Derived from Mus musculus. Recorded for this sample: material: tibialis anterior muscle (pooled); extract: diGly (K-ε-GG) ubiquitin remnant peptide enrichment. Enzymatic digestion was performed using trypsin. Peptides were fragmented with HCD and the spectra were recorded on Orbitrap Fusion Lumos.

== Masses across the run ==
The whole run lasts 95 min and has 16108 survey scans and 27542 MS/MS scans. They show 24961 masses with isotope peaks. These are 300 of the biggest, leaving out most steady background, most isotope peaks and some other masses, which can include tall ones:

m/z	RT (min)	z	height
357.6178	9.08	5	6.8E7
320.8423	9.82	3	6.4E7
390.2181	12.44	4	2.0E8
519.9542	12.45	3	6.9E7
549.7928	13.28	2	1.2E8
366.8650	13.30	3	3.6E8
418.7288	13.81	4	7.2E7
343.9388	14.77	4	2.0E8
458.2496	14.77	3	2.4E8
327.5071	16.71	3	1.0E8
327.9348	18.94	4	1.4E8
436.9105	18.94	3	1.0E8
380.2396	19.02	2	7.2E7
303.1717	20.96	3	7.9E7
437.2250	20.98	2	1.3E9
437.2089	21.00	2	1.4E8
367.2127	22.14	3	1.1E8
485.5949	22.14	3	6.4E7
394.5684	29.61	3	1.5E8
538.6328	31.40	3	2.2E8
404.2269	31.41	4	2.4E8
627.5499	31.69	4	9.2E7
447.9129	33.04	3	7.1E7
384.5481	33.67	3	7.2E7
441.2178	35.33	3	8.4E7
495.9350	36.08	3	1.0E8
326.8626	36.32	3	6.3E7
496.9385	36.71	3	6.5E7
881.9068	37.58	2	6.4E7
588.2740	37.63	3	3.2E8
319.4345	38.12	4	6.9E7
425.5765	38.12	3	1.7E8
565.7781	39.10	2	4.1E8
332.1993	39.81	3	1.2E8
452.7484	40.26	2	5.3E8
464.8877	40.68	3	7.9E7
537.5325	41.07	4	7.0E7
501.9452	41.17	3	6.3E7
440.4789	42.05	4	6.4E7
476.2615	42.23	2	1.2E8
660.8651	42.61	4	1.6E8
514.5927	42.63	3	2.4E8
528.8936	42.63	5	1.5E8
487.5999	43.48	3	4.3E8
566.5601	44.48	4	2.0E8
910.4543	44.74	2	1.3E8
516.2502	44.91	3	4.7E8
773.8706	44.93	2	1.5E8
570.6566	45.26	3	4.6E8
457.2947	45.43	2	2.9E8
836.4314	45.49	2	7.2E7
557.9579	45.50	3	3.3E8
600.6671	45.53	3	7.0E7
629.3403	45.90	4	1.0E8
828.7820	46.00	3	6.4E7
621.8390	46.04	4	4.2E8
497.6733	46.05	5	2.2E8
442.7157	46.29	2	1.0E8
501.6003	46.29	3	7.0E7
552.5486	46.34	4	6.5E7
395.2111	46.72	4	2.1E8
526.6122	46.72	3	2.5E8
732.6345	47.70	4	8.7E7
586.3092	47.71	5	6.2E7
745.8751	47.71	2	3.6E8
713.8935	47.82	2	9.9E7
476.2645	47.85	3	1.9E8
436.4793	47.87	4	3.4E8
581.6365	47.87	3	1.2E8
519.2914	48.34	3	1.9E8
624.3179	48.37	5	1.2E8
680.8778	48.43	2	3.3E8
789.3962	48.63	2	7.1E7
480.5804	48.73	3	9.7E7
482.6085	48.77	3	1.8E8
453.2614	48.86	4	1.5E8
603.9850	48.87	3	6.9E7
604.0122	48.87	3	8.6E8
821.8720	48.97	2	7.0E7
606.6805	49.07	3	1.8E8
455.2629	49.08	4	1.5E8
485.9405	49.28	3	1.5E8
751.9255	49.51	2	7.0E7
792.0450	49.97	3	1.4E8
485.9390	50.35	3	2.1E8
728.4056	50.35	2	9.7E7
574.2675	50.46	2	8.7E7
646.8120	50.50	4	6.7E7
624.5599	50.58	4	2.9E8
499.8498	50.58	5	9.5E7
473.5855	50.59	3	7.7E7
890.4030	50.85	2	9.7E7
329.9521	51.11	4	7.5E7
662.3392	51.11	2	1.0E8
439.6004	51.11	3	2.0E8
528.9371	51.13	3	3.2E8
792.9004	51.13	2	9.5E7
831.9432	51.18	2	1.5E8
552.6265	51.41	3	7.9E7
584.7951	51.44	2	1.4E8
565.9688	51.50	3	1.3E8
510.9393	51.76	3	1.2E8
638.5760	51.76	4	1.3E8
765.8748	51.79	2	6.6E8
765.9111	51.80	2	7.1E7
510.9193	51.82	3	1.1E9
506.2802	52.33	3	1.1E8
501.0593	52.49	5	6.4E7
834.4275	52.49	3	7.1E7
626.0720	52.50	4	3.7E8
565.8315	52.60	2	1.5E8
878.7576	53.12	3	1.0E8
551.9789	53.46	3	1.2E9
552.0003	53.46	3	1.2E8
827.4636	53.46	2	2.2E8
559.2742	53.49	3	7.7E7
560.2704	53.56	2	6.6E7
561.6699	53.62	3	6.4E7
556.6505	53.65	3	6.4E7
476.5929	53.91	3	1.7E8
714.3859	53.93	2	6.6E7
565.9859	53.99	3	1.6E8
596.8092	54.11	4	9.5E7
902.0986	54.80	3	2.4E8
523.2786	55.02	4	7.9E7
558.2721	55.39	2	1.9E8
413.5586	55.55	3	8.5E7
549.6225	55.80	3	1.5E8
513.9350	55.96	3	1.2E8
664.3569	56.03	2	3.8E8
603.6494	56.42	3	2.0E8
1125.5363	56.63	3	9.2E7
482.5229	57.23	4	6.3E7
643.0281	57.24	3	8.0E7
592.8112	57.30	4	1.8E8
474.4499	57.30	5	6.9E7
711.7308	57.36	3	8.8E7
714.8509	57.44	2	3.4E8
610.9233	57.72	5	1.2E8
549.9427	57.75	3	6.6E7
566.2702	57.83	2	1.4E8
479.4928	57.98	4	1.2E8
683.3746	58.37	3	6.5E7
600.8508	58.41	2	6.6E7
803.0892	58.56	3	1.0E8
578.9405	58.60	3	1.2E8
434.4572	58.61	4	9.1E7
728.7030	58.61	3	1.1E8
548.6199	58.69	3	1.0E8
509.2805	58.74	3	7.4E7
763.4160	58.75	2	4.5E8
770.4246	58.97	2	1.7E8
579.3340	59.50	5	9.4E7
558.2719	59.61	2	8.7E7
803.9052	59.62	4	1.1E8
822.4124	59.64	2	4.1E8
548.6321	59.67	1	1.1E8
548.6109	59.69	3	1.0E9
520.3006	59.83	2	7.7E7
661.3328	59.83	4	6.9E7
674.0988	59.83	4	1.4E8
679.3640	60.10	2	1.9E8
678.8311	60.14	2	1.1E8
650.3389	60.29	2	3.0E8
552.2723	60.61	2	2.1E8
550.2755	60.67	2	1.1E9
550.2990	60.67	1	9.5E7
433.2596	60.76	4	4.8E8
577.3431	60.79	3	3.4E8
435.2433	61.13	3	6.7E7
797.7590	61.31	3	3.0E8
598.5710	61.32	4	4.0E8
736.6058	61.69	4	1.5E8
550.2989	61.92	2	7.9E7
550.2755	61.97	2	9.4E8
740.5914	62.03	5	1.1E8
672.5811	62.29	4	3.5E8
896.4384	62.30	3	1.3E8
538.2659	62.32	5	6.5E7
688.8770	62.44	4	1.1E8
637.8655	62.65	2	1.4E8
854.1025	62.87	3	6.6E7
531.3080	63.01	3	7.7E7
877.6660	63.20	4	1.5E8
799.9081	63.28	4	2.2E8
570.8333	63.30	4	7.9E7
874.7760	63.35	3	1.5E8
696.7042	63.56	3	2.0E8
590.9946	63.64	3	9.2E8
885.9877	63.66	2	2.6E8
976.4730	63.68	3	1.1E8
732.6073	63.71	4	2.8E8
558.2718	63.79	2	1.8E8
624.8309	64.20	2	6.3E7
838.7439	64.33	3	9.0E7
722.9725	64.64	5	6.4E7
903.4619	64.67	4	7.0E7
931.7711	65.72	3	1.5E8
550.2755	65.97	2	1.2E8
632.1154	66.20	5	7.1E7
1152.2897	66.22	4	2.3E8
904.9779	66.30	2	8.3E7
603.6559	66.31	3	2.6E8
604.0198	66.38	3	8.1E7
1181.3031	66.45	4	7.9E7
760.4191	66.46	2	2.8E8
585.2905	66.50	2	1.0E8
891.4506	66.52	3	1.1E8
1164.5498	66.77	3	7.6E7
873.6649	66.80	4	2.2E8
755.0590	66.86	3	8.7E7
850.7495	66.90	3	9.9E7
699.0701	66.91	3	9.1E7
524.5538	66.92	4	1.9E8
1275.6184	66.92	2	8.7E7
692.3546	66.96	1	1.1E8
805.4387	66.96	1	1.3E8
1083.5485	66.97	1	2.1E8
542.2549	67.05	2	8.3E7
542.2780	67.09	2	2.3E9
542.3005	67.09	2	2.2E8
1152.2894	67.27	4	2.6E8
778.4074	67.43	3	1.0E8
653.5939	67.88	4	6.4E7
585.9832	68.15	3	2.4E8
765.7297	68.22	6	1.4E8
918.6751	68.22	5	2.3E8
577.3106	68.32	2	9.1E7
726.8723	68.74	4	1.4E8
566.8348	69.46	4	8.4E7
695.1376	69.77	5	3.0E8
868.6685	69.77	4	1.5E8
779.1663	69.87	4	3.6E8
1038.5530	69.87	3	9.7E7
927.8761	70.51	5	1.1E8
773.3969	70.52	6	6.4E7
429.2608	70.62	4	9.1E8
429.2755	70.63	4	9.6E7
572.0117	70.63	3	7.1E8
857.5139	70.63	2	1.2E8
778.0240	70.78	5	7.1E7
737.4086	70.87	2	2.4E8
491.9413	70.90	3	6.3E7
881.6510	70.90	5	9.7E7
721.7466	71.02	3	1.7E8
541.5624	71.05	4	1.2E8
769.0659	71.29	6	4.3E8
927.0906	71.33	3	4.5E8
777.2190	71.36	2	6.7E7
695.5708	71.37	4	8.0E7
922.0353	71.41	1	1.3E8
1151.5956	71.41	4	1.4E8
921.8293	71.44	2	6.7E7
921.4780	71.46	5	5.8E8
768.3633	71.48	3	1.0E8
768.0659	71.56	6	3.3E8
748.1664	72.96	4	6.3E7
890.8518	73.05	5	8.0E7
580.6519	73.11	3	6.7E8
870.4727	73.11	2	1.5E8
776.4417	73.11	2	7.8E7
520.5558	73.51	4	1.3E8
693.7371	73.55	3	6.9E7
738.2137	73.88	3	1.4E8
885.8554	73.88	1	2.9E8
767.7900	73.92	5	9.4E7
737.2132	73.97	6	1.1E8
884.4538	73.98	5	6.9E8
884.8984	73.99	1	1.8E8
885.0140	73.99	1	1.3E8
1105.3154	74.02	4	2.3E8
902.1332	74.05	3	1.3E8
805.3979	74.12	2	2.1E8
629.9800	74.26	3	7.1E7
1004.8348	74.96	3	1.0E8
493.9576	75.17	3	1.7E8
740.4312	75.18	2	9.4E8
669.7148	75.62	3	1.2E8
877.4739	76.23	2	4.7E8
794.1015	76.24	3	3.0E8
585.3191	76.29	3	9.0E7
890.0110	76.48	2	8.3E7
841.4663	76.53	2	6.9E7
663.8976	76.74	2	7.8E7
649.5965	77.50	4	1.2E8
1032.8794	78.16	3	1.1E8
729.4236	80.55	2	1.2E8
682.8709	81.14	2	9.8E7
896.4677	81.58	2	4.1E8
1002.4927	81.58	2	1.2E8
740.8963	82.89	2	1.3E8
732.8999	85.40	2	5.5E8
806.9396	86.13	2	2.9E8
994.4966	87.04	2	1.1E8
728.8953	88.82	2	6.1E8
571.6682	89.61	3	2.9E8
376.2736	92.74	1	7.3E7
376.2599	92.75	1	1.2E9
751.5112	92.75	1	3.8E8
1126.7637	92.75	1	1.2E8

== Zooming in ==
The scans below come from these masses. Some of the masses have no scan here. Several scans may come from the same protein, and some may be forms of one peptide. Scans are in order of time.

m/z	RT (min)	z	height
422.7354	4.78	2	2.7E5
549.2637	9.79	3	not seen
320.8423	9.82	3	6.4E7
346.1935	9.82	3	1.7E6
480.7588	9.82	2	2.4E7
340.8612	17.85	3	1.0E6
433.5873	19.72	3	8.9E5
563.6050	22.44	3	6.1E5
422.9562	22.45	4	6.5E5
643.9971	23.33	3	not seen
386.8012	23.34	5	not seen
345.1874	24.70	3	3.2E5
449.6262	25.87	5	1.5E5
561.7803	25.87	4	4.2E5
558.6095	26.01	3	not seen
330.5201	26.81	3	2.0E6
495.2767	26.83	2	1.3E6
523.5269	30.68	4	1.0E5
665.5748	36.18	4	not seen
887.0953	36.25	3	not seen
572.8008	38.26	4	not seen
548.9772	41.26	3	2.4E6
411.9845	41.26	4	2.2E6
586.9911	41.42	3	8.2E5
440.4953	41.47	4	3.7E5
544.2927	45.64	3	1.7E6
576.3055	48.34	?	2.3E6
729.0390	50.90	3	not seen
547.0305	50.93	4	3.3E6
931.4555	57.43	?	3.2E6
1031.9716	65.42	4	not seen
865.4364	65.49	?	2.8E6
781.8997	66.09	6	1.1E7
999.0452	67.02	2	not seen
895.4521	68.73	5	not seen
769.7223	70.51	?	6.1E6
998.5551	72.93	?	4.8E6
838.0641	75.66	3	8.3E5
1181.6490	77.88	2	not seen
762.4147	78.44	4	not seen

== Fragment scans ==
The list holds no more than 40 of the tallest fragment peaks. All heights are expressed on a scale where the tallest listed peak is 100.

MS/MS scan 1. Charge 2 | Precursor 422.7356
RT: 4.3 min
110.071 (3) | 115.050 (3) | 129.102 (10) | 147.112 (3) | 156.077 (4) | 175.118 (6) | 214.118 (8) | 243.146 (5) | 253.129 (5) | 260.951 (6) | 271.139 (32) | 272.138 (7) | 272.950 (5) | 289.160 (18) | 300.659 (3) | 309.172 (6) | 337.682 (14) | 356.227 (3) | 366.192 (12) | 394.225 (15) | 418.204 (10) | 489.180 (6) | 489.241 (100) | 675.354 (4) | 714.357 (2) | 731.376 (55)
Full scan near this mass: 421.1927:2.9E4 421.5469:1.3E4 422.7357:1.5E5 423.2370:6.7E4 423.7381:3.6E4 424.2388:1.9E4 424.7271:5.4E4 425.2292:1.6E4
Labelled peaks: 175.12 (y1) | 418.20 (y4) | 489.24 (y5) | 356.23 (b2) | 272.14 (y2-H2O)
ID: K(+114.04)IAAGDR, probability 0.50
Source protein: UDP-glucose:glycoprotein glucosyltransferase 1 (Uggt1, Q6P5E4), if the peptide is right

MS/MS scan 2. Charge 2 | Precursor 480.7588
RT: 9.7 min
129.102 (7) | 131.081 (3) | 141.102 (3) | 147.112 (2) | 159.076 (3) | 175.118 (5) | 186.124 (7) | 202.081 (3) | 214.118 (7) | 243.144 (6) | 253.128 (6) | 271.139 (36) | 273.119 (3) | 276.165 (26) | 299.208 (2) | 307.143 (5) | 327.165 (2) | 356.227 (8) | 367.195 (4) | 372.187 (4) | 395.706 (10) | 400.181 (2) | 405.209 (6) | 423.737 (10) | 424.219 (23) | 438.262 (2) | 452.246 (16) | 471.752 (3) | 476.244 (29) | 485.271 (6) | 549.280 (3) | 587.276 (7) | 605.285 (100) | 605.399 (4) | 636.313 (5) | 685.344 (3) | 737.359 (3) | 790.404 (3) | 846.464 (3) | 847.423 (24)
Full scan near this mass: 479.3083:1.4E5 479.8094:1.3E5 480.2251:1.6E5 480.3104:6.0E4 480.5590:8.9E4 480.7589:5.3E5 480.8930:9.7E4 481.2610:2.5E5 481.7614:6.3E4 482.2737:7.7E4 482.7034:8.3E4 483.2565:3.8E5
Labelled peaks: 175.12 (y1) | 276.17 (y2) | 405.21 (y3) | 476.24 (y4) | 605.29 (y5) | 847.42 (y6) | 424.22 (y6^2+) | 356.23 (b2) | 485.27 (b3) | 685.34 (b5) | 587.28 (y5-H2O) | 471.75 (p-H2O^2+) | 372.19 (internal-K(+114.04)E)
ID: LK(+114.04)EAETR, probability 0.99
Source protein: Tropomyosin alpha-1 chain (Tpm1, P58771) (or a close relative)

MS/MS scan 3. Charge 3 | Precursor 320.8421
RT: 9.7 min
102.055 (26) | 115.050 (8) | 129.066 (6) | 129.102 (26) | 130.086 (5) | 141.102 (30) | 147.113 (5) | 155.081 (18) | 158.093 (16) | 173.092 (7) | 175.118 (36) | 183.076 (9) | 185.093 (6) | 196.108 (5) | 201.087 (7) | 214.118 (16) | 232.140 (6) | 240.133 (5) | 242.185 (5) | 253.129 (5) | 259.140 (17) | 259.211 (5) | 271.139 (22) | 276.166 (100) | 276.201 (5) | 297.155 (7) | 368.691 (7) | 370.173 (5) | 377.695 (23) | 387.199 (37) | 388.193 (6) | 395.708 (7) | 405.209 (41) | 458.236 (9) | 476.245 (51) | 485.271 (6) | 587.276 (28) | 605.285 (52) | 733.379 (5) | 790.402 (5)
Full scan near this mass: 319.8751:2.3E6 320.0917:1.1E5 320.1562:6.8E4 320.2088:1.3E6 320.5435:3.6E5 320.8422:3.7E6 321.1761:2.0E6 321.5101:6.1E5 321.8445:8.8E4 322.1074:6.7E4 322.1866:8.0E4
The same neutral mass as scan 2, in a different charge state and at about the same time. The peaks in common include scan 2's b3, y1, y2, y3, y4 and y5.
Labelled peaks: 175.12 (y1) | 276.17 (y2) | 405.21 (y3) | 476.25 (y4) | 605.29 (y5) | 485.27 (b3) | 158.09 (y1-NH3) | 259.14 (y2-NH3) | 387.20 (y3-H2O) | 458.24 (y4-H2O) | 587.28 (y5-H2O) | 173.09 (internal-EA-CO) | 183.08 (internal-EA-H2O) | 201.09 (internal-EA) | 102.06 (E immonium)
ID: LK(+114.04)EAETR, probability 0.99
Source protein: Tropomyosin alpha-1 chain (Tpm1, P58771) (or a close relative)

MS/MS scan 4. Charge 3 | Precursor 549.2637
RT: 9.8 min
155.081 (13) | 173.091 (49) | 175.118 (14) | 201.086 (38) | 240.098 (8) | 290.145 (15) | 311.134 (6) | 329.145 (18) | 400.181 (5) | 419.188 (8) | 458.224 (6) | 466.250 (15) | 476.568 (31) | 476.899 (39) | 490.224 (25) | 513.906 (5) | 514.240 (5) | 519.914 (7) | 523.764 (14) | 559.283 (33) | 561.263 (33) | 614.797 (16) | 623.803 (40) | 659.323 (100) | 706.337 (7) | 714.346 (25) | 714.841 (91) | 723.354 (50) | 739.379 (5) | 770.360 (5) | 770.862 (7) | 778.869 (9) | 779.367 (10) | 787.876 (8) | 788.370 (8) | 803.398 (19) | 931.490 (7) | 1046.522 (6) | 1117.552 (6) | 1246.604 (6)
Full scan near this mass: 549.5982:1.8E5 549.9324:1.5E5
Labelled peaks: 175.12 (y1) | 290.15 (y2) | 419.19 (y3) | 490.22 (y4) | 561.26 (y5) | 803.40 (y6) | 931.49 (y7) | 466.25 (y7^2+) | 1046.52 (y8) | 523.76 (y8^2+) | 1117.55 (y9) | 559.28 (y9^2+) | 1246.60 (y10) | 623.80 (y10^2+) | 659.32 (y11^2+) | 723.35 (y12^2+) | 787.88 (y13^2+) | 201.09 (b2) | 329.15 (b3) | 400.18 (b4) | 614.80 (y10-H2O^2+) | 714.35 (y12-H2O^2+) | 714.84 (y12-NH3^2+) | 778.87 (y13-H2O^2+) | 779.37 (y13-NH3^2+) | 311.13 (b3-H2O) | 173.09 (a2)
ID: AEQAEADKK(+114.04)AAEDR, probability 0.95
Source protein: Tropomyosin alpha-1 chain (Tpm1, P58771)

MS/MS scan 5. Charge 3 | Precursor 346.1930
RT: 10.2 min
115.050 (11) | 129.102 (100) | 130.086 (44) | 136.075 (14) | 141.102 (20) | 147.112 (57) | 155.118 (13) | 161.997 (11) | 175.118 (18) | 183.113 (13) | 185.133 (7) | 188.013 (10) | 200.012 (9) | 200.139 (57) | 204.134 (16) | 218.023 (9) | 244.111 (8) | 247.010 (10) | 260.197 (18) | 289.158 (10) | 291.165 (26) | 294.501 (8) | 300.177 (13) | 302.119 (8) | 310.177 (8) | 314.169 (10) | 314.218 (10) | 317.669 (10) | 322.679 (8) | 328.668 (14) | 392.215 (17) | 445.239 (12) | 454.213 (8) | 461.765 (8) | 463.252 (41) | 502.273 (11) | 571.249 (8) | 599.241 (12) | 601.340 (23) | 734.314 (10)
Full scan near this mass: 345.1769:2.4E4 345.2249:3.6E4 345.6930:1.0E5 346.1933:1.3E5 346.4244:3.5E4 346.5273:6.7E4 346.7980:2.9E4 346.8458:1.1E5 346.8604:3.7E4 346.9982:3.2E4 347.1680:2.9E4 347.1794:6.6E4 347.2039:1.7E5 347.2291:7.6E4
Labelled peaks: 147.11 (y1) | 260.20 (y2) | 129.10 (y1-H2O) | 130.09 (y1-NH3) | 502.27 (y4-NH3)
ID: K(+114.04)KM(+15.99)QMLK, probability 0.75; else KK(+114.04)M(+15.99)QMLK, probability 0.10
Source protein: Tropomyosin alpha-1 chain (Tpm1, P58771) (or a close relative)

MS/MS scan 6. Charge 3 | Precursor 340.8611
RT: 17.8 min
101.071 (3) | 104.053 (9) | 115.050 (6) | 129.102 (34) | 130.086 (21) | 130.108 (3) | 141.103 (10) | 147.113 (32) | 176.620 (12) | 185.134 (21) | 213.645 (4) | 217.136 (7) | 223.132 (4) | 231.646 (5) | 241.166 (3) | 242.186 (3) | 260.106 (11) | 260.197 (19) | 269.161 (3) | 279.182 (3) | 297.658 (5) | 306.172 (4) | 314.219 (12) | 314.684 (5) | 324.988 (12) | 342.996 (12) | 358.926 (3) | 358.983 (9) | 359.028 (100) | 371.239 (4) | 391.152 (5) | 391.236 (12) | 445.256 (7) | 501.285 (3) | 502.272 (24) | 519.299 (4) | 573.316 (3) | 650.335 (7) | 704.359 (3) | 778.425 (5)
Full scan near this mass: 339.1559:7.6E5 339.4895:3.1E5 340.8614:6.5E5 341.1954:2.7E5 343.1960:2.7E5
Labelled peaks: 147.11 (y1) | 260.20 (y2) | 391.24 (y3) | 519.30 (y4) | 650.34 (y5) | 778.43 (y6) | 371.24 (b2) | 502.27 (b3) | 129.10 (y1-H2O) | 130.09 (y1-NH3) | 242.19 (y2-H2O) | 501.29 (y4-H2O) | 101.07 (Q immonium) | 104.05 (M immonium)
ID: K(+114.04)KMQMLK, probability 0.90; else KK(+114.04)MQMLK, probability 0.10
Source protein: Tropomyosin alpha-1 chain (Tpm1, P58771) (or a close relative)

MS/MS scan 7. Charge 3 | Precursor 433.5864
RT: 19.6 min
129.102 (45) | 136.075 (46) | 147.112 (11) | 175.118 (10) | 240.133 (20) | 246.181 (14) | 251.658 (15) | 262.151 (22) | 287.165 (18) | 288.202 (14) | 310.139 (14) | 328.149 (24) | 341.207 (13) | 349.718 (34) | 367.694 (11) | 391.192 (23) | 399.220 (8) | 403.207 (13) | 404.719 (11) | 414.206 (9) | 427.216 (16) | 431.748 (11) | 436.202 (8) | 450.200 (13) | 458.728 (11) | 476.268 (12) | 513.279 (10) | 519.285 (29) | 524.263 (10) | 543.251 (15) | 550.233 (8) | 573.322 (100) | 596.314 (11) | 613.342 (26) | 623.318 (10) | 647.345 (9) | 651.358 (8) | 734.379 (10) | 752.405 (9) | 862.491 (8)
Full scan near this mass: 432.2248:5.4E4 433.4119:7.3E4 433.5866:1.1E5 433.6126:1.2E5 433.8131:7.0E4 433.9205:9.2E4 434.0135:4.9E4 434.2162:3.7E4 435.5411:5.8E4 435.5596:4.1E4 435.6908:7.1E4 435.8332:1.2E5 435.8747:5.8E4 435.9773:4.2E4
Labelled peaks: 147.11 (y1) | 246.18 (y2) | 476.27 (y4) | 573.32 (y5) | 287.17 (y5^2+) | 613.34 (b4) | 129.10 (y1-H2O) | 399.22 (y7-NH3^2+) | 596.31 (b4-NH3) | 310.14 (internal-PTE-H2O) | 328.15 (internal-PTE) | 427.22 (internal-PTEV)
ID: K(+114.04)NKQIPTEVK, probability 0.80; else KNK(+114.04)QIPTEVK, probability 0.20
Source protein: FUN14 domain-containing protein 2 (Fundc2, Q9D6K8)
Likely interfering peptide: QKYEETHAELEASQKESR, charge 5, m/z 433.41; its peaks: 175.12 (y1) | 262.15 (y2) | 391.19 (y3) | 519.29 (y4) | 647.35 (y5) | 734.38 (y6)

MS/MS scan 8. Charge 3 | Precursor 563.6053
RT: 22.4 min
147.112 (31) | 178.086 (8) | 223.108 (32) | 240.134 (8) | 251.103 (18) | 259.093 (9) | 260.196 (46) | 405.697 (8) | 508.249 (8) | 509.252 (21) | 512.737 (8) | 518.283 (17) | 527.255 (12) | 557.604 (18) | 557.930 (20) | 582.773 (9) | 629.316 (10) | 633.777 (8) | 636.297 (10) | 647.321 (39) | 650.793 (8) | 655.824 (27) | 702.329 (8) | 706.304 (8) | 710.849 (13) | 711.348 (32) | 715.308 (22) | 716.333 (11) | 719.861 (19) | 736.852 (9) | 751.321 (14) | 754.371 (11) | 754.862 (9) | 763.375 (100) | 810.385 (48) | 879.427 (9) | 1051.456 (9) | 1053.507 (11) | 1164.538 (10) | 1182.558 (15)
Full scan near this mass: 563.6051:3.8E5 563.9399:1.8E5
Labelled peaks: 147.11 (y1) | 260.20 (y2) | 518.28 (y4) | 647.32 (y5) | 810.39 (y6) | 405.70 (y6^2+) | 1053.51 (y8) | 527.26 (y8^2+) | 1182.56 (y9) | 655.82 (y10^2+) | 719.86 (y11^2+) | 763.38 (y12^2+) | 509.25 (y12^3+) | 251.10 (b2) | 636.30 (b5) | 751.32 (b6) | 879.43 (b7) | 650.79 (b10^2+) | 715.31 (b11^2+) | 629.32 (y5-H2O) | 1164.54 (y9-H2O) | 582.77 (y9-H2O^2+) | 710.85 (y11-H2O^2+) | 711.35 (y11-NH3^2+) | 754.37 (y12-H2O^2+) | 754.86 (y12-NH3^2+) | 512.74 (b8-H2O^2+) | 706.30 (b11-H2O^2+) | 223.11 (a2) | 557.60 (p-H2O^3+) | 557.93 (p-NH3^3+) | 259.09 (internal-EE)
ID: YSQKEDKYEEEIK, probability 0.99
Source protein: Tropomyosin alpha-1 chain (Tpm1, P58771) (or a close relative)

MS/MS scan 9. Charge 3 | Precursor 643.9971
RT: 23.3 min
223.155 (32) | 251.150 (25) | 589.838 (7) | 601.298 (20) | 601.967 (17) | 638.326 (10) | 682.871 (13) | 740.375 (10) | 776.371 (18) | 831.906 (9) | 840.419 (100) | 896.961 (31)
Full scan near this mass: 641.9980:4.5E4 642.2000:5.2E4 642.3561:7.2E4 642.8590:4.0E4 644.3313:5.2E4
Labelled peaks: 589.84 (y9^2+) | 682.87 (y11^2+) | 740.38 (y12^2+) | 840.42 (y14^2+) | 896.96 (y15^2+) | 251.15 (b2) | 831.91 (y14-NH3^2+) | 223.16 (a2) | 638.33 (p-NH3^3+)
ID: HIAEDADRKYEEVARK, probability 0.90
Source protein: Tropomyosin alpha-1 chain (Tpm1, P58771)

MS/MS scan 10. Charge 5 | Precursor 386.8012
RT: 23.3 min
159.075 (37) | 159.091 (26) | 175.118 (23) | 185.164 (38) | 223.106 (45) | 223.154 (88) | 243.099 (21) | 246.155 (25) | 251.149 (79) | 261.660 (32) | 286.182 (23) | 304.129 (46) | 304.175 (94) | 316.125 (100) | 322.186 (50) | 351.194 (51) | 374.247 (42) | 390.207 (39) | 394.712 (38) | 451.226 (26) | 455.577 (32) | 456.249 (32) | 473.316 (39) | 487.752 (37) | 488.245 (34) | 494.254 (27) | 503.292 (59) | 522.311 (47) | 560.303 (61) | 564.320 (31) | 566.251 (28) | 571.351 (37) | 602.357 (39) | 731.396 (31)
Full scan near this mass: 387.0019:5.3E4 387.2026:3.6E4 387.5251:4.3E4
Labelled peaks: 374.25 (y3) | 473.32 (y4) | 602.36 (y5) | 731.40 (y6) | 455.58 (y11^3+) | 251.15 (b2) | 322.19 (b3) | 451.23 (b4) | 566.25 (b5) | 286.18 (y2-NH3) | 304.18 (b3-H2O) | 223.15 (a2)
ID: HIAEDADRKYEEVARK, probability 0.99
Source protein: Tropomyosin alpha-1 chain (Tpm1, P58771)

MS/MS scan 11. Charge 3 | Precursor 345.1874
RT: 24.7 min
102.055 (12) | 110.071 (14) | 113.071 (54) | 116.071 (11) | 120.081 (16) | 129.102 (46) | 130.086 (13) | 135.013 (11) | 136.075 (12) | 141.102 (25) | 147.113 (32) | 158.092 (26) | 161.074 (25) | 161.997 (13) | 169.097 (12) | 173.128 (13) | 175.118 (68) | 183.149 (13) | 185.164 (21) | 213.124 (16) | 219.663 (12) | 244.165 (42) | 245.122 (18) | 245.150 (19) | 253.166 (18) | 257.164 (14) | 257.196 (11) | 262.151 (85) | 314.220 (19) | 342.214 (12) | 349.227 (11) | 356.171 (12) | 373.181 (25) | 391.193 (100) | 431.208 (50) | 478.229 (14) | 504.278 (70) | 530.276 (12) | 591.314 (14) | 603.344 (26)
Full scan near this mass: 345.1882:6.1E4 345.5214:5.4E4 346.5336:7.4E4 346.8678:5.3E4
Labelled peaks: 175.12 (y1) | 262.15 (y2) | 391.19 (y3) | 504.28 (y4) | 603.34 (y5) | 431.21 (b3) | 530.28 (b4) | 158.09 (y1-NH3) | 245.12 (y2-NH3) | 373.18 (y3-H2O) | 161.07 (a2) | 314.22 (internal-K(+114.04)V-CO) | 342.21 (internal-K(+114.04)V) | 102.06 (E immonium)
ID: GMK(+114.04)VIESR, probability 0.99
Source protein: Tropomyosin alpha-1 chain (Tpm1, P58771)

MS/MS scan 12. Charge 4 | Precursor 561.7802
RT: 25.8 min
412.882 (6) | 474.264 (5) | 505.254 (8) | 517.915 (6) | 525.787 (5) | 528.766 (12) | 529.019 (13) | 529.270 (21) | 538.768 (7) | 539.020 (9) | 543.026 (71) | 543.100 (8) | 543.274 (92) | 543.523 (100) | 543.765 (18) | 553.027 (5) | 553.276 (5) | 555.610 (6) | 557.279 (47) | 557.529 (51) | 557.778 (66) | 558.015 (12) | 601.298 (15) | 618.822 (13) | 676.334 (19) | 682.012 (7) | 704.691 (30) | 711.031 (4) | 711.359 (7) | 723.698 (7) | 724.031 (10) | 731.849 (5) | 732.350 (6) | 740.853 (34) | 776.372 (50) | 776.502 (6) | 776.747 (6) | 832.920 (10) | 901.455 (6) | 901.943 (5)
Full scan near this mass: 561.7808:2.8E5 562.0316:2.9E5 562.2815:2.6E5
Labelled peaks: 474.26 (y4) | 525.79 (y8^2+) | 618.82 (y10^2+) | 412.88 (y10^3+) | 676.33 (y11^2+) | 740.85 (y12^2+) | 776.37 (y13^2+) | 517.92 (y13^3+) | 832.92 (y14^2+) | 555.61 (y14^3+) | 901.46 (y15^2+) | 601.30 (y15^3+) | 682.01 (y16^3+) | 731.85 (y12-H2O^2+) | 732.35 (y12-NH3^2+) | 557.28 (p-H2O^4+) | 557.53 (p-NH3^4+) | 557.78 (p-NH3^4+ M+1)
ID: EAK(+114.04)HIAEDADRKYEEVAR, probability 0.99
Source protein: Tropomyosin alpha-1 chain (Tpm1, P58771)

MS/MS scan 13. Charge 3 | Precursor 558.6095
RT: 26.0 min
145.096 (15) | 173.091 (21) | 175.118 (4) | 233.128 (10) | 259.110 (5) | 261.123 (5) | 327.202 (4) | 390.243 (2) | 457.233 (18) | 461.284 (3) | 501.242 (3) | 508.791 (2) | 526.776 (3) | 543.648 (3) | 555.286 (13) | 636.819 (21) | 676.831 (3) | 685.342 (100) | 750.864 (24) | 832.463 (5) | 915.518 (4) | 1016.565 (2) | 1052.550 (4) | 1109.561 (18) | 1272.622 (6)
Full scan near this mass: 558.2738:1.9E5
Labelled peaks: nothing assigned
ID: no reliable match

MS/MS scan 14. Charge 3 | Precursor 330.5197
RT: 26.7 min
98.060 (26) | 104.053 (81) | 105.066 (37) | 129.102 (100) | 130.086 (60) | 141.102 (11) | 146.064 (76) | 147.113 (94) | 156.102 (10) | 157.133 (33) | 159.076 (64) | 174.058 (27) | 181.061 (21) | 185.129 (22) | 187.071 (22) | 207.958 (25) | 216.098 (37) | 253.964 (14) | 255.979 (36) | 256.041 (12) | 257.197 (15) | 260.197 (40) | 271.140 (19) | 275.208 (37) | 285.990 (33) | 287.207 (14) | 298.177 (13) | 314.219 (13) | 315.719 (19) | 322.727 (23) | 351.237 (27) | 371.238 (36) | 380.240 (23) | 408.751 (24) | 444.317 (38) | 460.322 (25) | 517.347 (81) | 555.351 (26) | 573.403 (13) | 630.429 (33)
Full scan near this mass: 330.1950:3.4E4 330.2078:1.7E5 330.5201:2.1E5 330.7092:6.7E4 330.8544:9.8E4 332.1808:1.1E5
Labelled peaks: 147.11 (y1) | 275.21 (y2) | 517.35 (y3) | 630.43 (y4) | 315.72 (y4^2+) | 351.24 (y5^2+) | 408.75 (y6^2+) | 174.06 (b1) | 129.10 (y1-H2O) | 130.09 (y1-NH3) | 257.20 (y2-H2O) | 146.06 (a1) | 157.13 (internal-AI-CO) | 159.08 (internal-DA-CO) | 185.13 (internal-AI) | 187.07 (internal-DA) | 371.24 (internal-K(+114.04)K) | 104.05 (M immonium)
ID: (+42.01)-MDAIK(+114.04)KK, probability 0.99
Source protein: Tropomyosin alpha-1 chain (Tpm1, P58771) (or a close relative)

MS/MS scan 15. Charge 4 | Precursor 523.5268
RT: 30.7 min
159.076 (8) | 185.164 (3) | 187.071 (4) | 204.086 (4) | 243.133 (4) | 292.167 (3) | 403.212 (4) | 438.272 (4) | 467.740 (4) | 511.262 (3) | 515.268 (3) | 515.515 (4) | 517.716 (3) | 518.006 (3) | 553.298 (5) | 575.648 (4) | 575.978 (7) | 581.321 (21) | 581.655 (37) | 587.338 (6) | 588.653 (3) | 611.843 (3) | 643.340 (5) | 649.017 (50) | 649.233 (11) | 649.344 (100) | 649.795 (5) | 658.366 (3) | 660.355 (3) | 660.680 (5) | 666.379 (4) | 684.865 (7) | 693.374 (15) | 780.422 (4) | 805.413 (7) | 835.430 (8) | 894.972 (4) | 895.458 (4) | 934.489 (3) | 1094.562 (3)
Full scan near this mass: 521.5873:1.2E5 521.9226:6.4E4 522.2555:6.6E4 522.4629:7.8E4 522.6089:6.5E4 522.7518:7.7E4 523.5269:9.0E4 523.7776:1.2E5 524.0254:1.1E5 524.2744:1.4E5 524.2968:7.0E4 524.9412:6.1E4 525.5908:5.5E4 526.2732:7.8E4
Labelled peaks: nothing assigned
ID: unassigned

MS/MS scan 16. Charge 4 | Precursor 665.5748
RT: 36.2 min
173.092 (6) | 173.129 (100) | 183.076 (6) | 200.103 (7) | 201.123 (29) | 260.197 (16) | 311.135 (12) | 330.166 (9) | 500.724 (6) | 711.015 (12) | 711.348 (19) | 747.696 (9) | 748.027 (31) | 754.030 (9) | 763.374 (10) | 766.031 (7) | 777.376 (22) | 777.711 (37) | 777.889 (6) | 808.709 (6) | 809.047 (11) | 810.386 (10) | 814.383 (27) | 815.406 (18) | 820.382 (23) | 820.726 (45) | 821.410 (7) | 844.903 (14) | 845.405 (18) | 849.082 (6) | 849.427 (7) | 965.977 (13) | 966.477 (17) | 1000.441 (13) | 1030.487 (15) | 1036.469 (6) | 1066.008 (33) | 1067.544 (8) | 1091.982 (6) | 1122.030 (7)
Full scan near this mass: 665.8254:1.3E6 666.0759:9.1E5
Compared with scan 8, the neutral mass is about 970.48 Da heavier. The peaks in common include that scan's y2, y6 and y12^2+.
Labelled peaks: 260.20 (y2) | 810.39 (y6) | 763.37 (y12^2+) | 844.90 (y13^2+) | 965.98 (y14^2+) | 1030.49 (y15^2+) | 1066.01 (y16^2+) | 711.02 (y16^3+) | 777.38 (y18^3+) | 820.38 (y19^3+) | 201.12 (b2) | 330.17 (b3) | 1036.47 (y8-NH3) | 711.35 (y11-NH3^2+) | 173.13 (a2) | 200.10 (internal-AQ) | 777.71 (y18^3+ M+1) | 845.41 (y13^2+ M+1) | 966.48 (y14^2+ M+1)
ID: SLEAQAEK(+114.04)YSQKEDKYEEEIK, probability 0.90
Source protein: Tropomyosin alpha-1 chain (Tpm1, P58771) (or a close relative)

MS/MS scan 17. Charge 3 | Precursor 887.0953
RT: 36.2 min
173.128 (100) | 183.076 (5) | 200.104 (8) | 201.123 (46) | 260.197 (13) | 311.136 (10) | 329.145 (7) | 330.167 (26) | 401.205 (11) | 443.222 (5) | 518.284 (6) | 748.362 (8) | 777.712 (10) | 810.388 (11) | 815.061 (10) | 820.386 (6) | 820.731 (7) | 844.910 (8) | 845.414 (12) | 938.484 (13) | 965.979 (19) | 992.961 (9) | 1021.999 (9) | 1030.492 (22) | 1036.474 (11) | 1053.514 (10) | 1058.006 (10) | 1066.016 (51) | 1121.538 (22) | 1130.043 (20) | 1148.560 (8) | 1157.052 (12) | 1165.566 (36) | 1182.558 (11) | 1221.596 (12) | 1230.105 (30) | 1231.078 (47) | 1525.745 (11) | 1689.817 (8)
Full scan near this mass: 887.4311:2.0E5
Same neutral mass as scan 16, in a different charge state and at about the same time. The peaks in common include that scan's b2, b3, y2, y6, y13^2+, y14^2+, y15^2+ and y16^2+.
Labelled peaks: 260.20 (y2) | 518.28 (y4) | 810.39 (y6) | 938.48 (y7) | 1053.51 (y8) | 1182.56 (y9) | 1525.75 (y12) | 844.91 (y13^2+) | 965.98 (y14^2+) | 1030.49 (y15^2+) | 1066.02 (y16^2+) | 1130.04 (y17^2+) | 1165.57 (y18^2+) | 1230.11 (y19^2+) | 201.12 (b2) | 330.17 (b3) | 401.21 (b4) | 1221.60 (b10) | 1036.47 (y8-NH3) | 1022.00 (y15-NH3^2+) | 1121.54 (y17-NH3^2+) | 1157.05 (y18-NH3^2+) | 173.13 (a2) | 200.10 (internal-AQ) | 311.14 (internal-EAQ-H2O) | 329.15 (internal-EAQ) | 845.41 (y13^2+ M+1)
ID: SLEAQAEK(+114.04)YSQKEDKYEEEIK, probability 0.95
Source protein: Tropomyosin alpha-1 chain (Tpm1, P58771) (or a close relative)

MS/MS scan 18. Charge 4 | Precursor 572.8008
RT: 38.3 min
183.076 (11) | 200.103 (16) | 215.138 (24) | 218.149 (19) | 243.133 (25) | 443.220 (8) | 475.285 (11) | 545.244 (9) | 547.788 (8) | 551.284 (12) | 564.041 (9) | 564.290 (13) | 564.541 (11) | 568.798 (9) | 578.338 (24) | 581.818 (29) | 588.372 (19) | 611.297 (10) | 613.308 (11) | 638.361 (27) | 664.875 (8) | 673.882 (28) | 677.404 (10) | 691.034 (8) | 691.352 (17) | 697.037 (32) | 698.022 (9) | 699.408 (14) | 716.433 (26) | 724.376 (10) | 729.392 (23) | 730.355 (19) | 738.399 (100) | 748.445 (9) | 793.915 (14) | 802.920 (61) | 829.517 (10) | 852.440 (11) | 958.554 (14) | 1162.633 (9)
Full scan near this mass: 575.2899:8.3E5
Labelled peaks: 218.15 (y2) | 475.29 (y4) | 588.37 (y5) | 716.43 (y6) | 829.52 (y7) | 958.55 (y8) | 664.88 (y11^2+) | 697.04 (y17^3+) | 200.10 (b2) | 443.22 (b4) | 545.24 (b9^2+) | 699.41 (y6-NH3) | 183.08 (b2-NH3)
ID: AQKDEEKMEIQEIQLKEAK, probability 0.99
Source protein: Tropomyosin alpha-1 chain (Tpm1, P58771)

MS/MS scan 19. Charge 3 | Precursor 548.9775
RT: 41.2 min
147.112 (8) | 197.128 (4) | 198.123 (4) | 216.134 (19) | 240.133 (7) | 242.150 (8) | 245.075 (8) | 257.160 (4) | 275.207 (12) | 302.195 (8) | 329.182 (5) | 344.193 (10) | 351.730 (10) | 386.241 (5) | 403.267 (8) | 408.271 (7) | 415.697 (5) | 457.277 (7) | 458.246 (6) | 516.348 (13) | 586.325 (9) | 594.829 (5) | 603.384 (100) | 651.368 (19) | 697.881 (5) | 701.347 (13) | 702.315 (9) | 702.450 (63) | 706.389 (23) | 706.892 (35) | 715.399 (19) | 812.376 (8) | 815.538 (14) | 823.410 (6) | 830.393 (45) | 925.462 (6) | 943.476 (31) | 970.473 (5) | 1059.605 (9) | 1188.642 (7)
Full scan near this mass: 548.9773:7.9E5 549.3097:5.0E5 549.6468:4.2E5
Labelled peaks: 147.11 (y1) | 275.21 (y2) | 403.27 (y3) | 516.35 (y4) | 603.38 (y5) | 302.20 (y5^2+) | 702.45 (y6) | 351.73 (y6^2+) | 815.54 (y7) | 408.27 (y7^2+) | 1059.61 (y9) | 1188.64 (y10) | 594.83 (y10^2+) | 651.37 (y11^2+) | 715.40 (y12^2+) | 216.13 (b2) | 344.19 (b3) | 457.28 (b4) | 586.33 (b5) | 701.35 (b6) | 830.39 (b7) | 415.70 (b7^2+) | 943.48 (b8) | 386.24 (y3-NH3) | 706.39 (y12-H2O^2+) | 706.89 (y12-NH3^2+) | 198.12 (b2-H2O) | 812.38 (b7-H2O) | 925.46 (b8-H2O) | 242.15 (internal-QL) | 245.08 (internal-ED) | 257.16 (internal-KQ) | 329.18 (internal-SLQ)
ID: SKQLEDELVSLQKK, probability 0.99
Source protein: Tropomyosin alpha-1 chain (Tpm1, P58771)

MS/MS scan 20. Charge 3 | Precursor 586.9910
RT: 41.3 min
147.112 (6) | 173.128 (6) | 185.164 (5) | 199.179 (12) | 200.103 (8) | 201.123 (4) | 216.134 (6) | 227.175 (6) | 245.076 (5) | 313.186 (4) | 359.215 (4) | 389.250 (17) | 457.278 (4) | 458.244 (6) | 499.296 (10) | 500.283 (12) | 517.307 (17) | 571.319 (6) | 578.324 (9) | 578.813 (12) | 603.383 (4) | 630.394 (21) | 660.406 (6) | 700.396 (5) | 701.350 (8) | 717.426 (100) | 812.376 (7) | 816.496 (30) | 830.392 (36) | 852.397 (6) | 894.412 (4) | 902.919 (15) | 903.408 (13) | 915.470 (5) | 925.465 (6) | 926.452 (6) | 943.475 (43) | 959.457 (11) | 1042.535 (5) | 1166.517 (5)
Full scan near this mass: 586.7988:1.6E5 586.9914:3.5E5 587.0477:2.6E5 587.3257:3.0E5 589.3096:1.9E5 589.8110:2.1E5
Relative to scan 19, this peptide measures about 114.04 Da heavier. The peaks in common include scan 19's b2, b4, b6, b7, b8 and y1. Shifted by that mass, divided by the ion's charge: scan 19's y2 to 389.25, y3 to 517.31, y4 to 630.39, y5 to 717.43, y5^2+ to 359.22.
Labelled peaks: 147.11 (y1) | 389.25 (y2) | 517.31 (y3) | 630.39 (y4) | 717.43 (y5) | 359.22 (y5^2+) | 816.50 (y6) | 216.13 (b2) | 457.28 (b4) | 701.35 (b6) | 830.39 (b7) | 943.48 (b8) | 1042.54 (b9) | 499.30 (y3-H2O) | 500.28 (y3-NH3) | 700.40 (y5-NH3) | 578.32 (y9-H2O^2+) | 578.81 (y9-NH3^2+) | 812.38 (b7-H2O) | 925.47 (b8-H2O) | 926.45 (b8-NH3) | 173.13 (internal-SL-CO) | 201.12 (internal-SL) | 245.08 (internal-ED) | 571.32 (internal-SLQK(+114.04))
ID: SKQLEDELVSLQK(+114.04)K, probability 0.98
Source protein: Tropomyosin alpha-1 chain (Tpm1, P58771)

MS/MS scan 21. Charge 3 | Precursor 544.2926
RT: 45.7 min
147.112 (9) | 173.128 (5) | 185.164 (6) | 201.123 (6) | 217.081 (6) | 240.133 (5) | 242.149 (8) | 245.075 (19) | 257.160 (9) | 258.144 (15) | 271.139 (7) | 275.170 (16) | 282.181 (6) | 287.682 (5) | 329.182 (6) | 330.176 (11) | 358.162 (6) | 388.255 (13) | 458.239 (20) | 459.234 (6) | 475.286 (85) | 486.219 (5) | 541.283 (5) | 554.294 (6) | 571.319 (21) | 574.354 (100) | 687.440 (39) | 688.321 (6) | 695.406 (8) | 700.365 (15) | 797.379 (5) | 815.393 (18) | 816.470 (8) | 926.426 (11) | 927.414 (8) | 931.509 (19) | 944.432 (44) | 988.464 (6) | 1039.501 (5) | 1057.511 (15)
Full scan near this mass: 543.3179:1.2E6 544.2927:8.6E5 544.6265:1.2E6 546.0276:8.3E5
Labelled peaks: 147.11 (y1) | 275.17 (y2) | 388.26 (y3) | 475.29 (y4) | 574.35 (y5) | 287.68 (y5^2+) | 687.44 (y6) | 816.47 (y7) | 931.51 (y8) | 330.18 (b2) | 458.24 (b3) | 571.32 (b4) | 700.37 (b5) | 815.39 (b6) | 944.43 (b7) | 1057.51 (b8) | 257.16 (y2-H2O) | 258.14 (y2-NH3) | 554.29 (b4-NH3) | 797.38 (b6-H2O) | 926.43 (b7-H2O) | 927.41 (b7-NH3) | 1039.50 (b8-H2O) | 173.13 (internal-SL-CO) | 201.12 (internal-SL) | 217.08 (internal-ED-CO) | 242.15 (internal-QL) | 245.08 (internal-ED) | 329.18 (internal-SLQ) | 358.16 (internal-LED) | 486.22 (internal-QLED)
ID: SK(+114.04)QLEDELVSLQK, probability 0.99
Source protein: Tropomyosin alpha-1 chain (Tpm1, P58771)

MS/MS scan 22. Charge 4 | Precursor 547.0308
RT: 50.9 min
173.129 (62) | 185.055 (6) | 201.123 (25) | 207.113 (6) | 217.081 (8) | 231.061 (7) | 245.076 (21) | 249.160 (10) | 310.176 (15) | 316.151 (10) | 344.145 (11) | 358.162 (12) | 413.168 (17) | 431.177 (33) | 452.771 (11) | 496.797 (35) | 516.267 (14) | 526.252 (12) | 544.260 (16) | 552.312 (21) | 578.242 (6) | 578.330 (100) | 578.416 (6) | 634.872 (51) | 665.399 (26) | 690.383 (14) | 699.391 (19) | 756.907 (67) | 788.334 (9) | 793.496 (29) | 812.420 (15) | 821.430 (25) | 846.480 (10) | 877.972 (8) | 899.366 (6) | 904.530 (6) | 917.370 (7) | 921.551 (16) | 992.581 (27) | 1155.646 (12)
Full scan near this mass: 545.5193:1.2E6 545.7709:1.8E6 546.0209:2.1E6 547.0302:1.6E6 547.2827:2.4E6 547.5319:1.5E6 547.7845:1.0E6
Labelled peaks: 310.18 (y2) | 552.31 (y3) | 665.40 (y4) | 793.50 (y5) | 921.55 (y6) | 992.58 (y7) | 496.80 (y7^2+) | 1155.65 (y8) | 578.33 (y8^2+) | 634.87 (y9^2+) | 699.39 (y10^2+) | 756.91 (y11^2+) | 821.43 (y12^2+) | 877.97 (y13^2+) | 201.12 (b2) | 316.15 (b3) | 431.18 (b4) | 544.26 (b5) | 788.33 (b7) | 917.37 (b8) | 904.53 (y6-NH3) | 452.77 (y6-NH3^2+) | 690.38 (y10-H2O^2+) | 812.42 (y12-H2O^2+) | 413.17 (b4-H2O) | 526.25 (b5-H2O) | 899.37 (b8-H2O) | 173.13 (a2) | 516.27 (a5) | 217.08 (internal-ED-CO) | 231.06 (internal-DD) | 245.08 (internal-ED) | 344.15 (internal-IDD) | 358.16 (internal-DLE)
ID: SIDDLEDELYAQKLK(+114.04)YK, probability 0.99
Source protein: Tropomyosin alpha-1 chain (Tpm1, P58771)

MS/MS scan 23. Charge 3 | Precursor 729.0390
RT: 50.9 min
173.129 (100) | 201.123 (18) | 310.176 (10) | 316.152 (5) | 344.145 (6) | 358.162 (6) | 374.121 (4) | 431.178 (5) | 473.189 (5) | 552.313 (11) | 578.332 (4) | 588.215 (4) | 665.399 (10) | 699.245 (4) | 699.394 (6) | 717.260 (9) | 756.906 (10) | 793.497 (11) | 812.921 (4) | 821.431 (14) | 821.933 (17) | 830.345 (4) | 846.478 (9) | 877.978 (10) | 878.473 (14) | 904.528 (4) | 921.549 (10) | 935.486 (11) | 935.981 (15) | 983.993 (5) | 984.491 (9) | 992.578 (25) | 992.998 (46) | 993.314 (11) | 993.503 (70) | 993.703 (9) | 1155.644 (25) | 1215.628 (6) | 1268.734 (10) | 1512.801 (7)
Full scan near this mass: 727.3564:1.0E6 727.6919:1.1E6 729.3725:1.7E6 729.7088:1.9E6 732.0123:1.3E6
The same neutral mass as scan 22, at another charge and at about the same time. Recurring here: scan 22's y6, y7, y8, y8^2+, y10^2+, y11^2+, y12^2+ and y13^2+.
Labelled peaks: 310.18 (y2) | 552.31 (y3) | 665.40 (y4) | 793.50 (y5) | 921.55 (y6) | 992.58 (y7) | 1155.64 (y8) | 578.33 (y8^2+) | 1268.73 (y9) | 699.39 (y10^2+) | 1512.80 (y11) | 756.91 (y11^2+) | 821.43 (y12^2+) | 877.98 (y13^2+) | 935.49 (y14^2+) | 993.00 (y15^2+) | 201.12 (b2) | 316.15 (b3) | 431.18 (b4) | 904.53 (y6-NH3) | 812.92 (y12-NH3^2+) | 983.99 (y15-H2O^2+) | 984.49 (y15-NH3^2+) | 173.13 (a2) | 344.15 (internal-IDD) | 358.16 (internal-DLE) | 374.12 (internal-EDE) | 473.19 (internal-DDLE) | 821.93 (y12^2+ M+1) | 878.47 (y13^2+ M+1) | 935.98 (y14^2+ M+1) | 993.50 (y15^2+ M+1)
ID: SIDDLEDELYAQKLK(+114.04)YK, probability 0.99
Source protein: Tropomyosin alpha-1 chain (Tpm1, P58771)

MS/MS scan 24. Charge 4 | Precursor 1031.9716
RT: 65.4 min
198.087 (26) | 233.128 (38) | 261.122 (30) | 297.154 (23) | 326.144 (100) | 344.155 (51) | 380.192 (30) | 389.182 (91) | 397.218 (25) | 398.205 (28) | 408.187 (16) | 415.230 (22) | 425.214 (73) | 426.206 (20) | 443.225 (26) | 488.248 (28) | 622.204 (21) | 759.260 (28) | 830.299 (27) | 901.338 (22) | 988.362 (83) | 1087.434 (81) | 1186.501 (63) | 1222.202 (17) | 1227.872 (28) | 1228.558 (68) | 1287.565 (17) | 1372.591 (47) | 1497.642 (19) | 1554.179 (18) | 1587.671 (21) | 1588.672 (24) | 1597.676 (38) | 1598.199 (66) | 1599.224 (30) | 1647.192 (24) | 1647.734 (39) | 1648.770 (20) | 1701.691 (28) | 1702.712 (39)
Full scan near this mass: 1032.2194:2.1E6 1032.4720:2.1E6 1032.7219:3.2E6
Labelled peaks: nothing assigned
ID: not identified

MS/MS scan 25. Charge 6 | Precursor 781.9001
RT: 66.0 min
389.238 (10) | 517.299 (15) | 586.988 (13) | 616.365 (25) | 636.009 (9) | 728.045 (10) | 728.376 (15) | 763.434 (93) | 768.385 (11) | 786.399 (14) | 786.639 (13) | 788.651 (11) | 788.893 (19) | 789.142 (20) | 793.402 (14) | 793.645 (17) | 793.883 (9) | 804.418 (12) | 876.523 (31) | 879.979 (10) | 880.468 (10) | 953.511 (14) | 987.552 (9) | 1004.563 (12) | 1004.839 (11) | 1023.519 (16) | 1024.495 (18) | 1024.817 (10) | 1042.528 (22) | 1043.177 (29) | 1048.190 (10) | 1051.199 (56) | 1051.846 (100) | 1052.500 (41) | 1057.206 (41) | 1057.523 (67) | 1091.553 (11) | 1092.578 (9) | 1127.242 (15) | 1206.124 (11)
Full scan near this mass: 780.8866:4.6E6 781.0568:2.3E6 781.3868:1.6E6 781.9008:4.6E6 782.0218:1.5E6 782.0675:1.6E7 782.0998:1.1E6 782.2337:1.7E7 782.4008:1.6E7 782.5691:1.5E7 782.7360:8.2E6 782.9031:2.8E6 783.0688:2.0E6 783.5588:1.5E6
Labelled peaks: 389.24 (y3) | 517.30 (y4) | 616.37 (y5) | 763.43 (y6) | 876.52 (y7) | 1004.56 (y8) | 879.98 (b15^2+) | 586.99 (b15^3+) | 953.51 (b16^2+) | 636.01 (b16^3+) | 1091.55 (b18^2+) | 728.05 (b18^3+) | 1023.52 (b26^3+) | 1057.21 (b27^3+) | 1127.24 (b29^3+) | 987.55 (y8-NH3) | 728.38 (b18^3+ M+1)
ID: SKRPPTHITVVHNYQFFELDVYHSDGTPLTSDQIFVQLEK, probability 0.90
Source protein: Carnitine O-acetyltransferase (Crat, P47934)

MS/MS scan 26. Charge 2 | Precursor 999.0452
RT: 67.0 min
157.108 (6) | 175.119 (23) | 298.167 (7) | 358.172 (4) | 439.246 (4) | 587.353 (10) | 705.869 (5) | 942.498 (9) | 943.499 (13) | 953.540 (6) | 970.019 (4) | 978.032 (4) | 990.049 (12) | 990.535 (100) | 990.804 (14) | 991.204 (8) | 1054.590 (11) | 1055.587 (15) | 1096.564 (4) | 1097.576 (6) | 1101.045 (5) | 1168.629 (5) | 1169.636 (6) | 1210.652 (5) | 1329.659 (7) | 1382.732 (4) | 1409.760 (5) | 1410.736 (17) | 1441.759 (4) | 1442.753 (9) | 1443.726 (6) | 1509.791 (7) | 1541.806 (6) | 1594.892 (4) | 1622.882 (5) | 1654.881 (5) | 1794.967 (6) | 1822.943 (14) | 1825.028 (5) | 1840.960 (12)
Labelled peaks: nothing assigned
ID: no peptide assigned

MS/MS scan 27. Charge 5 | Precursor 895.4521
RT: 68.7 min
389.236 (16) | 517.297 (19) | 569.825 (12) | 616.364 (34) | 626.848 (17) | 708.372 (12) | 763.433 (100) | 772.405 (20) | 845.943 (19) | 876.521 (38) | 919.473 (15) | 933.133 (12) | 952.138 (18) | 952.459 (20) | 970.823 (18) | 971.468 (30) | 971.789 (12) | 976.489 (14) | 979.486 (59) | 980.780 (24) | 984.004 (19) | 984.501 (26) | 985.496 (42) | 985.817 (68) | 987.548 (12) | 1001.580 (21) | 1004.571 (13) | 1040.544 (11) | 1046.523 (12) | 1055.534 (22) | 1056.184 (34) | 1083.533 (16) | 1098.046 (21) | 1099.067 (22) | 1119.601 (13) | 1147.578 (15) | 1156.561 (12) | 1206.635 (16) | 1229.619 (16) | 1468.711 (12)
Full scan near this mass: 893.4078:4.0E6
Labelled peaks: 389.24 (y3) | 517.30 (y4) | 616.36 (y5) | 763.43 (y6) | 876.52 (y7) | 1004.57 (y8) | 1119.60 (y9) | 1206.64 (y10) | 1001.58 (b9) | 569.83 (b10^2+) | 626.85 (b11^2+) | 708.37 (b12^2+) | 772.41 (b13^2+) | 845.94 (b14^2+) | 919.47 (b15^2+) | 984.00 (b16^2+) | 1040.54 (b17^2+) | 1098.05 (b18^2+) | 1147.58 (b19^2+) | 985.50 (b25^3+) | 1055.53 (b27^3+) | 1156.56 (b30^3+) | 987.55 (y8-NH3) | 1468.71 (b25-H2O^2+) | 984.50 (b16^2+ M+1)
ID: RPPTHITVVHNYQFFELDVYHSDGTPLTSDQIFVQLEK via the M+2 peak, probability 0.99
Source protein: Carnitine O-acetyltransferase (Crat, P47934)

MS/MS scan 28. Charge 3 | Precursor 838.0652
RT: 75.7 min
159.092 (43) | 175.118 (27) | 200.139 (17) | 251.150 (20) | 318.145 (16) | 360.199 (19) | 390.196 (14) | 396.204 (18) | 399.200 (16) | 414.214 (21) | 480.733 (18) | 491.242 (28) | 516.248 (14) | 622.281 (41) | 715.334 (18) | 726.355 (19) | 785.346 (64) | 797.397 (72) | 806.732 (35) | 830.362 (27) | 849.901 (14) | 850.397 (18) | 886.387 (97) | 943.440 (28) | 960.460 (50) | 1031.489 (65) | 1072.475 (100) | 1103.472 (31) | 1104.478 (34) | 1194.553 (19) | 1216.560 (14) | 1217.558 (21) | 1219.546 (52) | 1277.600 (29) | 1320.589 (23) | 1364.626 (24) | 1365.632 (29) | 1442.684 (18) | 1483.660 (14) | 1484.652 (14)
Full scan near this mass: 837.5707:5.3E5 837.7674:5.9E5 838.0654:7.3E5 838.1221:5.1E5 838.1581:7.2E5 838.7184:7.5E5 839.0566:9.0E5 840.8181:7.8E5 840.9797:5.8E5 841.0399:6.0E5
Labelled peaks: 175.12 (y1) | 715.33 (y6) | 830.36 (y7) | 943.44 (y8) | 1103.47 (y9) | 1216.56 (y10) | 159.09 (W immonium) | 1104.48 (y9 M+1)
ID: SPSWASITYGVFLC(+57.02)IDC(+57.02)SGVHR, probability 0.90
Source protein: ADP-ribosylation factor GTPase-activating protein 2 (Arfgap2, Q99K28)
Likely interfering peptide: HLYPNTAYAYTFWTYMMNAR, charge 3, m/z 838.72; its peaks: 251.15 (b2) | 360.20 (y3) | 414.21 (b3) | 491.24 (y4) | 622.28 (y5) | 726.36 (b6) | 785.35 (y6) | 797.40 (b7) | 886.39 (y7) | 960.46 (b8) | 1031.49 (b9) | 1072.48 (y8) | 1194.55 (b10) | 1219.55 (y9) | 1320.59 (y10) | 1442.68 (b12) | 1483.66 (y11)

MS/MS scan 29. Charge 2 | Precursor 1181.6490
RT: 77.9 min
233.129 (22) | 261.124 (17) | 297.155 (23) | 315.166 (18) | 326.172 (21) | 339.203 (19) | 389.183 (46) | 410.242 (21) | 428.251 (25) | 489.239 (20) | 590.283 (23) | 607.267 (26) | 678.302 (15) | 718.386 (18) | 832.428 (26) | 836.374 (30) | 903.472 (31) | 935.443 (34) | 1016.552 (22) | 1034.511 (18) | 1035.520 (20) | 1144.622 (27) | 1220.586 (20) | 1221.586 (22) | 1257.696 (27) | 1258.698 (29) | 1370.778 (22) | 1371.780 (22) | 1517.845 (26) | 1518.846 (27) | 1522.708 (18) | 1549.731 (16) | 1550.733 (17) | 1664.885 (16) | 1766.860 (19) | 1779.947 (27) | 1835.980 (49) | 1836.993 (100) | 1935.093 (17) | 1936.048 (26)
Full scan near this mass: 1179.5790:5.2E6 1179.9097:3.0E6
Labelled peaks: 718.39 (y6) | 832.43 (y7) | 903.47 (y8) | 1016.55 (y9) | 1257.70 (y11) | 1370.78 (y12) | 1517.85 (y13) | 1835.98 (y17) | 428.25 (b5) | 339.20 (b4-H2O) | 410.24 (b5-H2O) | 315.17 (internal-AATA) | 1258.70 (y11 M+1) | 1371.78 (y12 M+1) | 1518.85 (y13 M+1) | 1836.99 (y17 M+1)
ID: LAATAVGGGFFLLQLANHTGYIK, probability 0.99
Source protein: FUN14 domain-containing protein 2 (Fundc2, Q9D6K8)

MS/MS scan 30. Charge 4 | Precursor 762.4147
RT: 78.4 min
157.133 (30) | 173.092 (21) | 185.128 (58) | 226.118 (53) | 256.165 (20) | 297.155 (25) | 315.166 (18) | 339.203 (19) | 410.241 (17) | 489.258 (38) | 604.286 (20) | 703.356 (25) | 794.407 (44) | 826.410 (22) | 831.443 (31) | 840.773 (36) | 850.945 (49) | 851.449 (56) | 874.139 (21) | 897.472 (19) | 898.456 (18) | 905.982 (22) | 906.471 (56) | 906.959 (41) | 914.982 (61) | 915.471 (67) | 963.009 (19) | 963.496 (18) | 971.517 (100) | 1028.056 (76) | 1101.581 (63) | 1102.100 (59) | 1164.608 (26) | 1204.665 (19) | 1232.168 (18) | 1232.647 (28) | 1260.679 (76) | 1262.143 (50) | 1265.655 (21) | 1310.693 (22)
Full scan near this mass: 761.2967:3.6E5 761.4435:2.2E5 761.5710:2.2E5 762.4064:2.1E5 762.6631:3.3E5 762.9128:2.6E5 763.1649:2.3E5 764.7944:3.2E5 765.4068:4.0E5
Labelled peaks: 489.26 (y3) | 604.29 (y4) | 703.36 (y5) | 831.44 (y6) | 1164.61 (y9) | 1265.66 (y10) | 794.41 (y13^2+) | 850.95 (y14^2+) | 914.98 (y15^2+) | 971.52 (y16^2+) | 1028.06 (y17^2+) | 1101.58 (y18^2+) | 1232.17 (y21^2+) | 1260.68 (y22^2+) | 840.77 (y22^3+) | 897.47 (y24^3+) | 185.13 (b2) | 256.17 (b3) | 905.98 (y15-H2O^2+) | 906.47 (y15-NH3^2+) | 963.01 (y16-NH3^2+) | 339.20 (b4-H2O) | 410.24 (b5-H2O) | 157.13 (a2) | 173.09 (internal-AT) | 315.17 (internal-AATA) | 851.45 (y14^2+ M+1)
ID: LAATAVGGGFFLLQLANHTGYIKVDWQR, probability 0.99
Source protein: FUN14 domain-containing protein 2 (Fundc2, Q9D6K8)

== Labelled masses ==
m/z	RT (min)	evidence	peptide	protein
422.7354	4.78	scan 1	K(+114.04)IAAGDR (only a guess)	Uggt1, if the peptide is right
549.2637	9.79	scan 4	AEQAEADKK(+114.04)AAEDR	Tpm1
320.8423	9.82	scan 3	LK(+114.04)EAETR	Tpm1 (or a close relative)
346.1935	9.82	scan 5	K(+114.04)KM(+15.99)QMLK (site uncertain)	Tpm1 (or a close relative)
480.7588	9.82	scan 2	LK(+114.04)EAETR	Tpm1 (or a close relative)
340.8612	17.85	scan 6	K(+114.04)KMQMLK (site uncertain)	Tpm1 (or a close relative)
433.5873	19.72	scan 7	K(+114.04)NKQIPTEVK (site uncertain)	Fundc2
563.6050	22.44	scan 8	YSQKEDKYEEEIK	Tpm1 (or a close relative)
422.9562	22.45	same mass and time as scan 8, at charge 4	YSQKEDKYEEEIK	Tpm1 (or a close relative)
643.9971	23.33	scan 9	HIAEDADRKYEEVARK	Tpm1
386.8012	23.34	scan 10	HIAEDADRKYEEVARK	Tpm1
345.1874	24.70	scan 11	GMK(+114.04)VIESR	Tpm1
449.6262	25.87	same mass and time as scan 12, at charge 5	EAK(+114.04)HIAEDADRKYEEVAR	Tpm1
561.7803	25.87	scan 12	EAK(+114.04)HIAEDADRKYEEVAR	Tpm1
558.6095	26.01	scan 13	unknown	-
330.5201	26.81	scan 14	(+42.01)-MDAIK(+114.04)KK	Tpm1 (or a close relative)
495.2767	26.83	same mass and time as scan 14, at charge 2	(+42.01)-MDAIK(+114.04)KK	Tpm1 (or a close relative)
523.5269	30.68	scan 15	unknown	-
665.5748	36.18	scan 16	SLEAQAEK(+114.04)YSQKEDKYEEEIK	Tpm1 (or a close relative)
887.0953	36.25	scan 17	SLEAQAEK(+114.04)YSQKEDKYEEEIK	Tpm1 (or a close relative)
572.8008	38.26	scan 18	AQKDEEKMEIQEIQLKEAK	Tpm1
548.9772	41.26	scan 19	SKQLEDELVSLQKK	Tpm1
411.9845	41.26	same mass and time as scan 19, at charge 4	SKQLEDELVSLQKK	Tpm1
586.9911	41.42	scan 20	SKQLEDELVSLQK(+114.04)K	Tpm1
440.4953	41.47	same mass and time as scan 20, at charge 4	SKQLEDELVSLQK(+114.04)K	Tpm1
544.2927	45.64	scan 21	SK(+114.04)QLEDELVSLQK	Tpm1
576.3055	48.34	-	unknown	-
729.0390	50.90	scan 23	SIDDLEDELYAQKLK(+114.04)YK	Tpm1
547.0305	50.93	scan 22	SIDDLEDELYAQKLK(+114.04)YK	Tpm1
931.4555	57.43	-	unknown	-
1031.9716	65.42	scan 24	unknown	-
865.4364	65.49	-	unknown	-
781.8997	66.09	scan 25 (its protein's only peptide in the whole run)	SKRPPTHITVVHNYQFFELDVYHSDGTPLTSDQIFVQLEK	Crat (rests on one peptide)
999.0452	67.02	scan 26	unknown	-
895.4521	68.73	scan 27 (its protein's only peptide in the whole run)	RPPTHITVVHNYQFFELDVYHSDGTPLTSDQIFVQLEK via the M+2 peak	Crat (rests on one peptide)
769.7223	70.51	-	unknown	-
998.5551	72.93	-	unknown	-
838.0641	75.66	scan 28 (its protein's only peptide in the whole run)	SPSWASITYGVFLC(+57.02)IDC(+57.02)SGVHR	Arfgap2 (rests on one peptide)
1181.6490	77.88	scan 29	LAATAVGGGFFLLQLANHTGYIK	Fundc2
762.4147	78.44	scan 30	LAATAVGGGFFLLQLANHTGYIKVDWQR	Fundc2

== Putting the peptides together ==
- Scans 2, 3, 4, 5, 6, 8, 9, 10, 11, 12, 14, 16, 17, 18, 19, 20, 21, 22 and 23: 13 peptides of Tropomyosin alpha-1 chain (Tpm1, P58771). These scans cover residues 1-12, 22-49, 126-168, 206-226, 232-238 and 252-268 of its 284 residues. 5 of the peptides could also come from a close relative.
- Scans 7, 29 and 30: 3 peptides of FUN14 domain-containing protein 2 (Fundc2, Q9D6K8). These scans cover residues 69-96 and 112-121 of its 151 residues.
- Scans 25 and 27: 2 peptides of Carnitine O-acetyltransferase (Crat, P47934). These scans cover residues 196-235 of its 626 residues.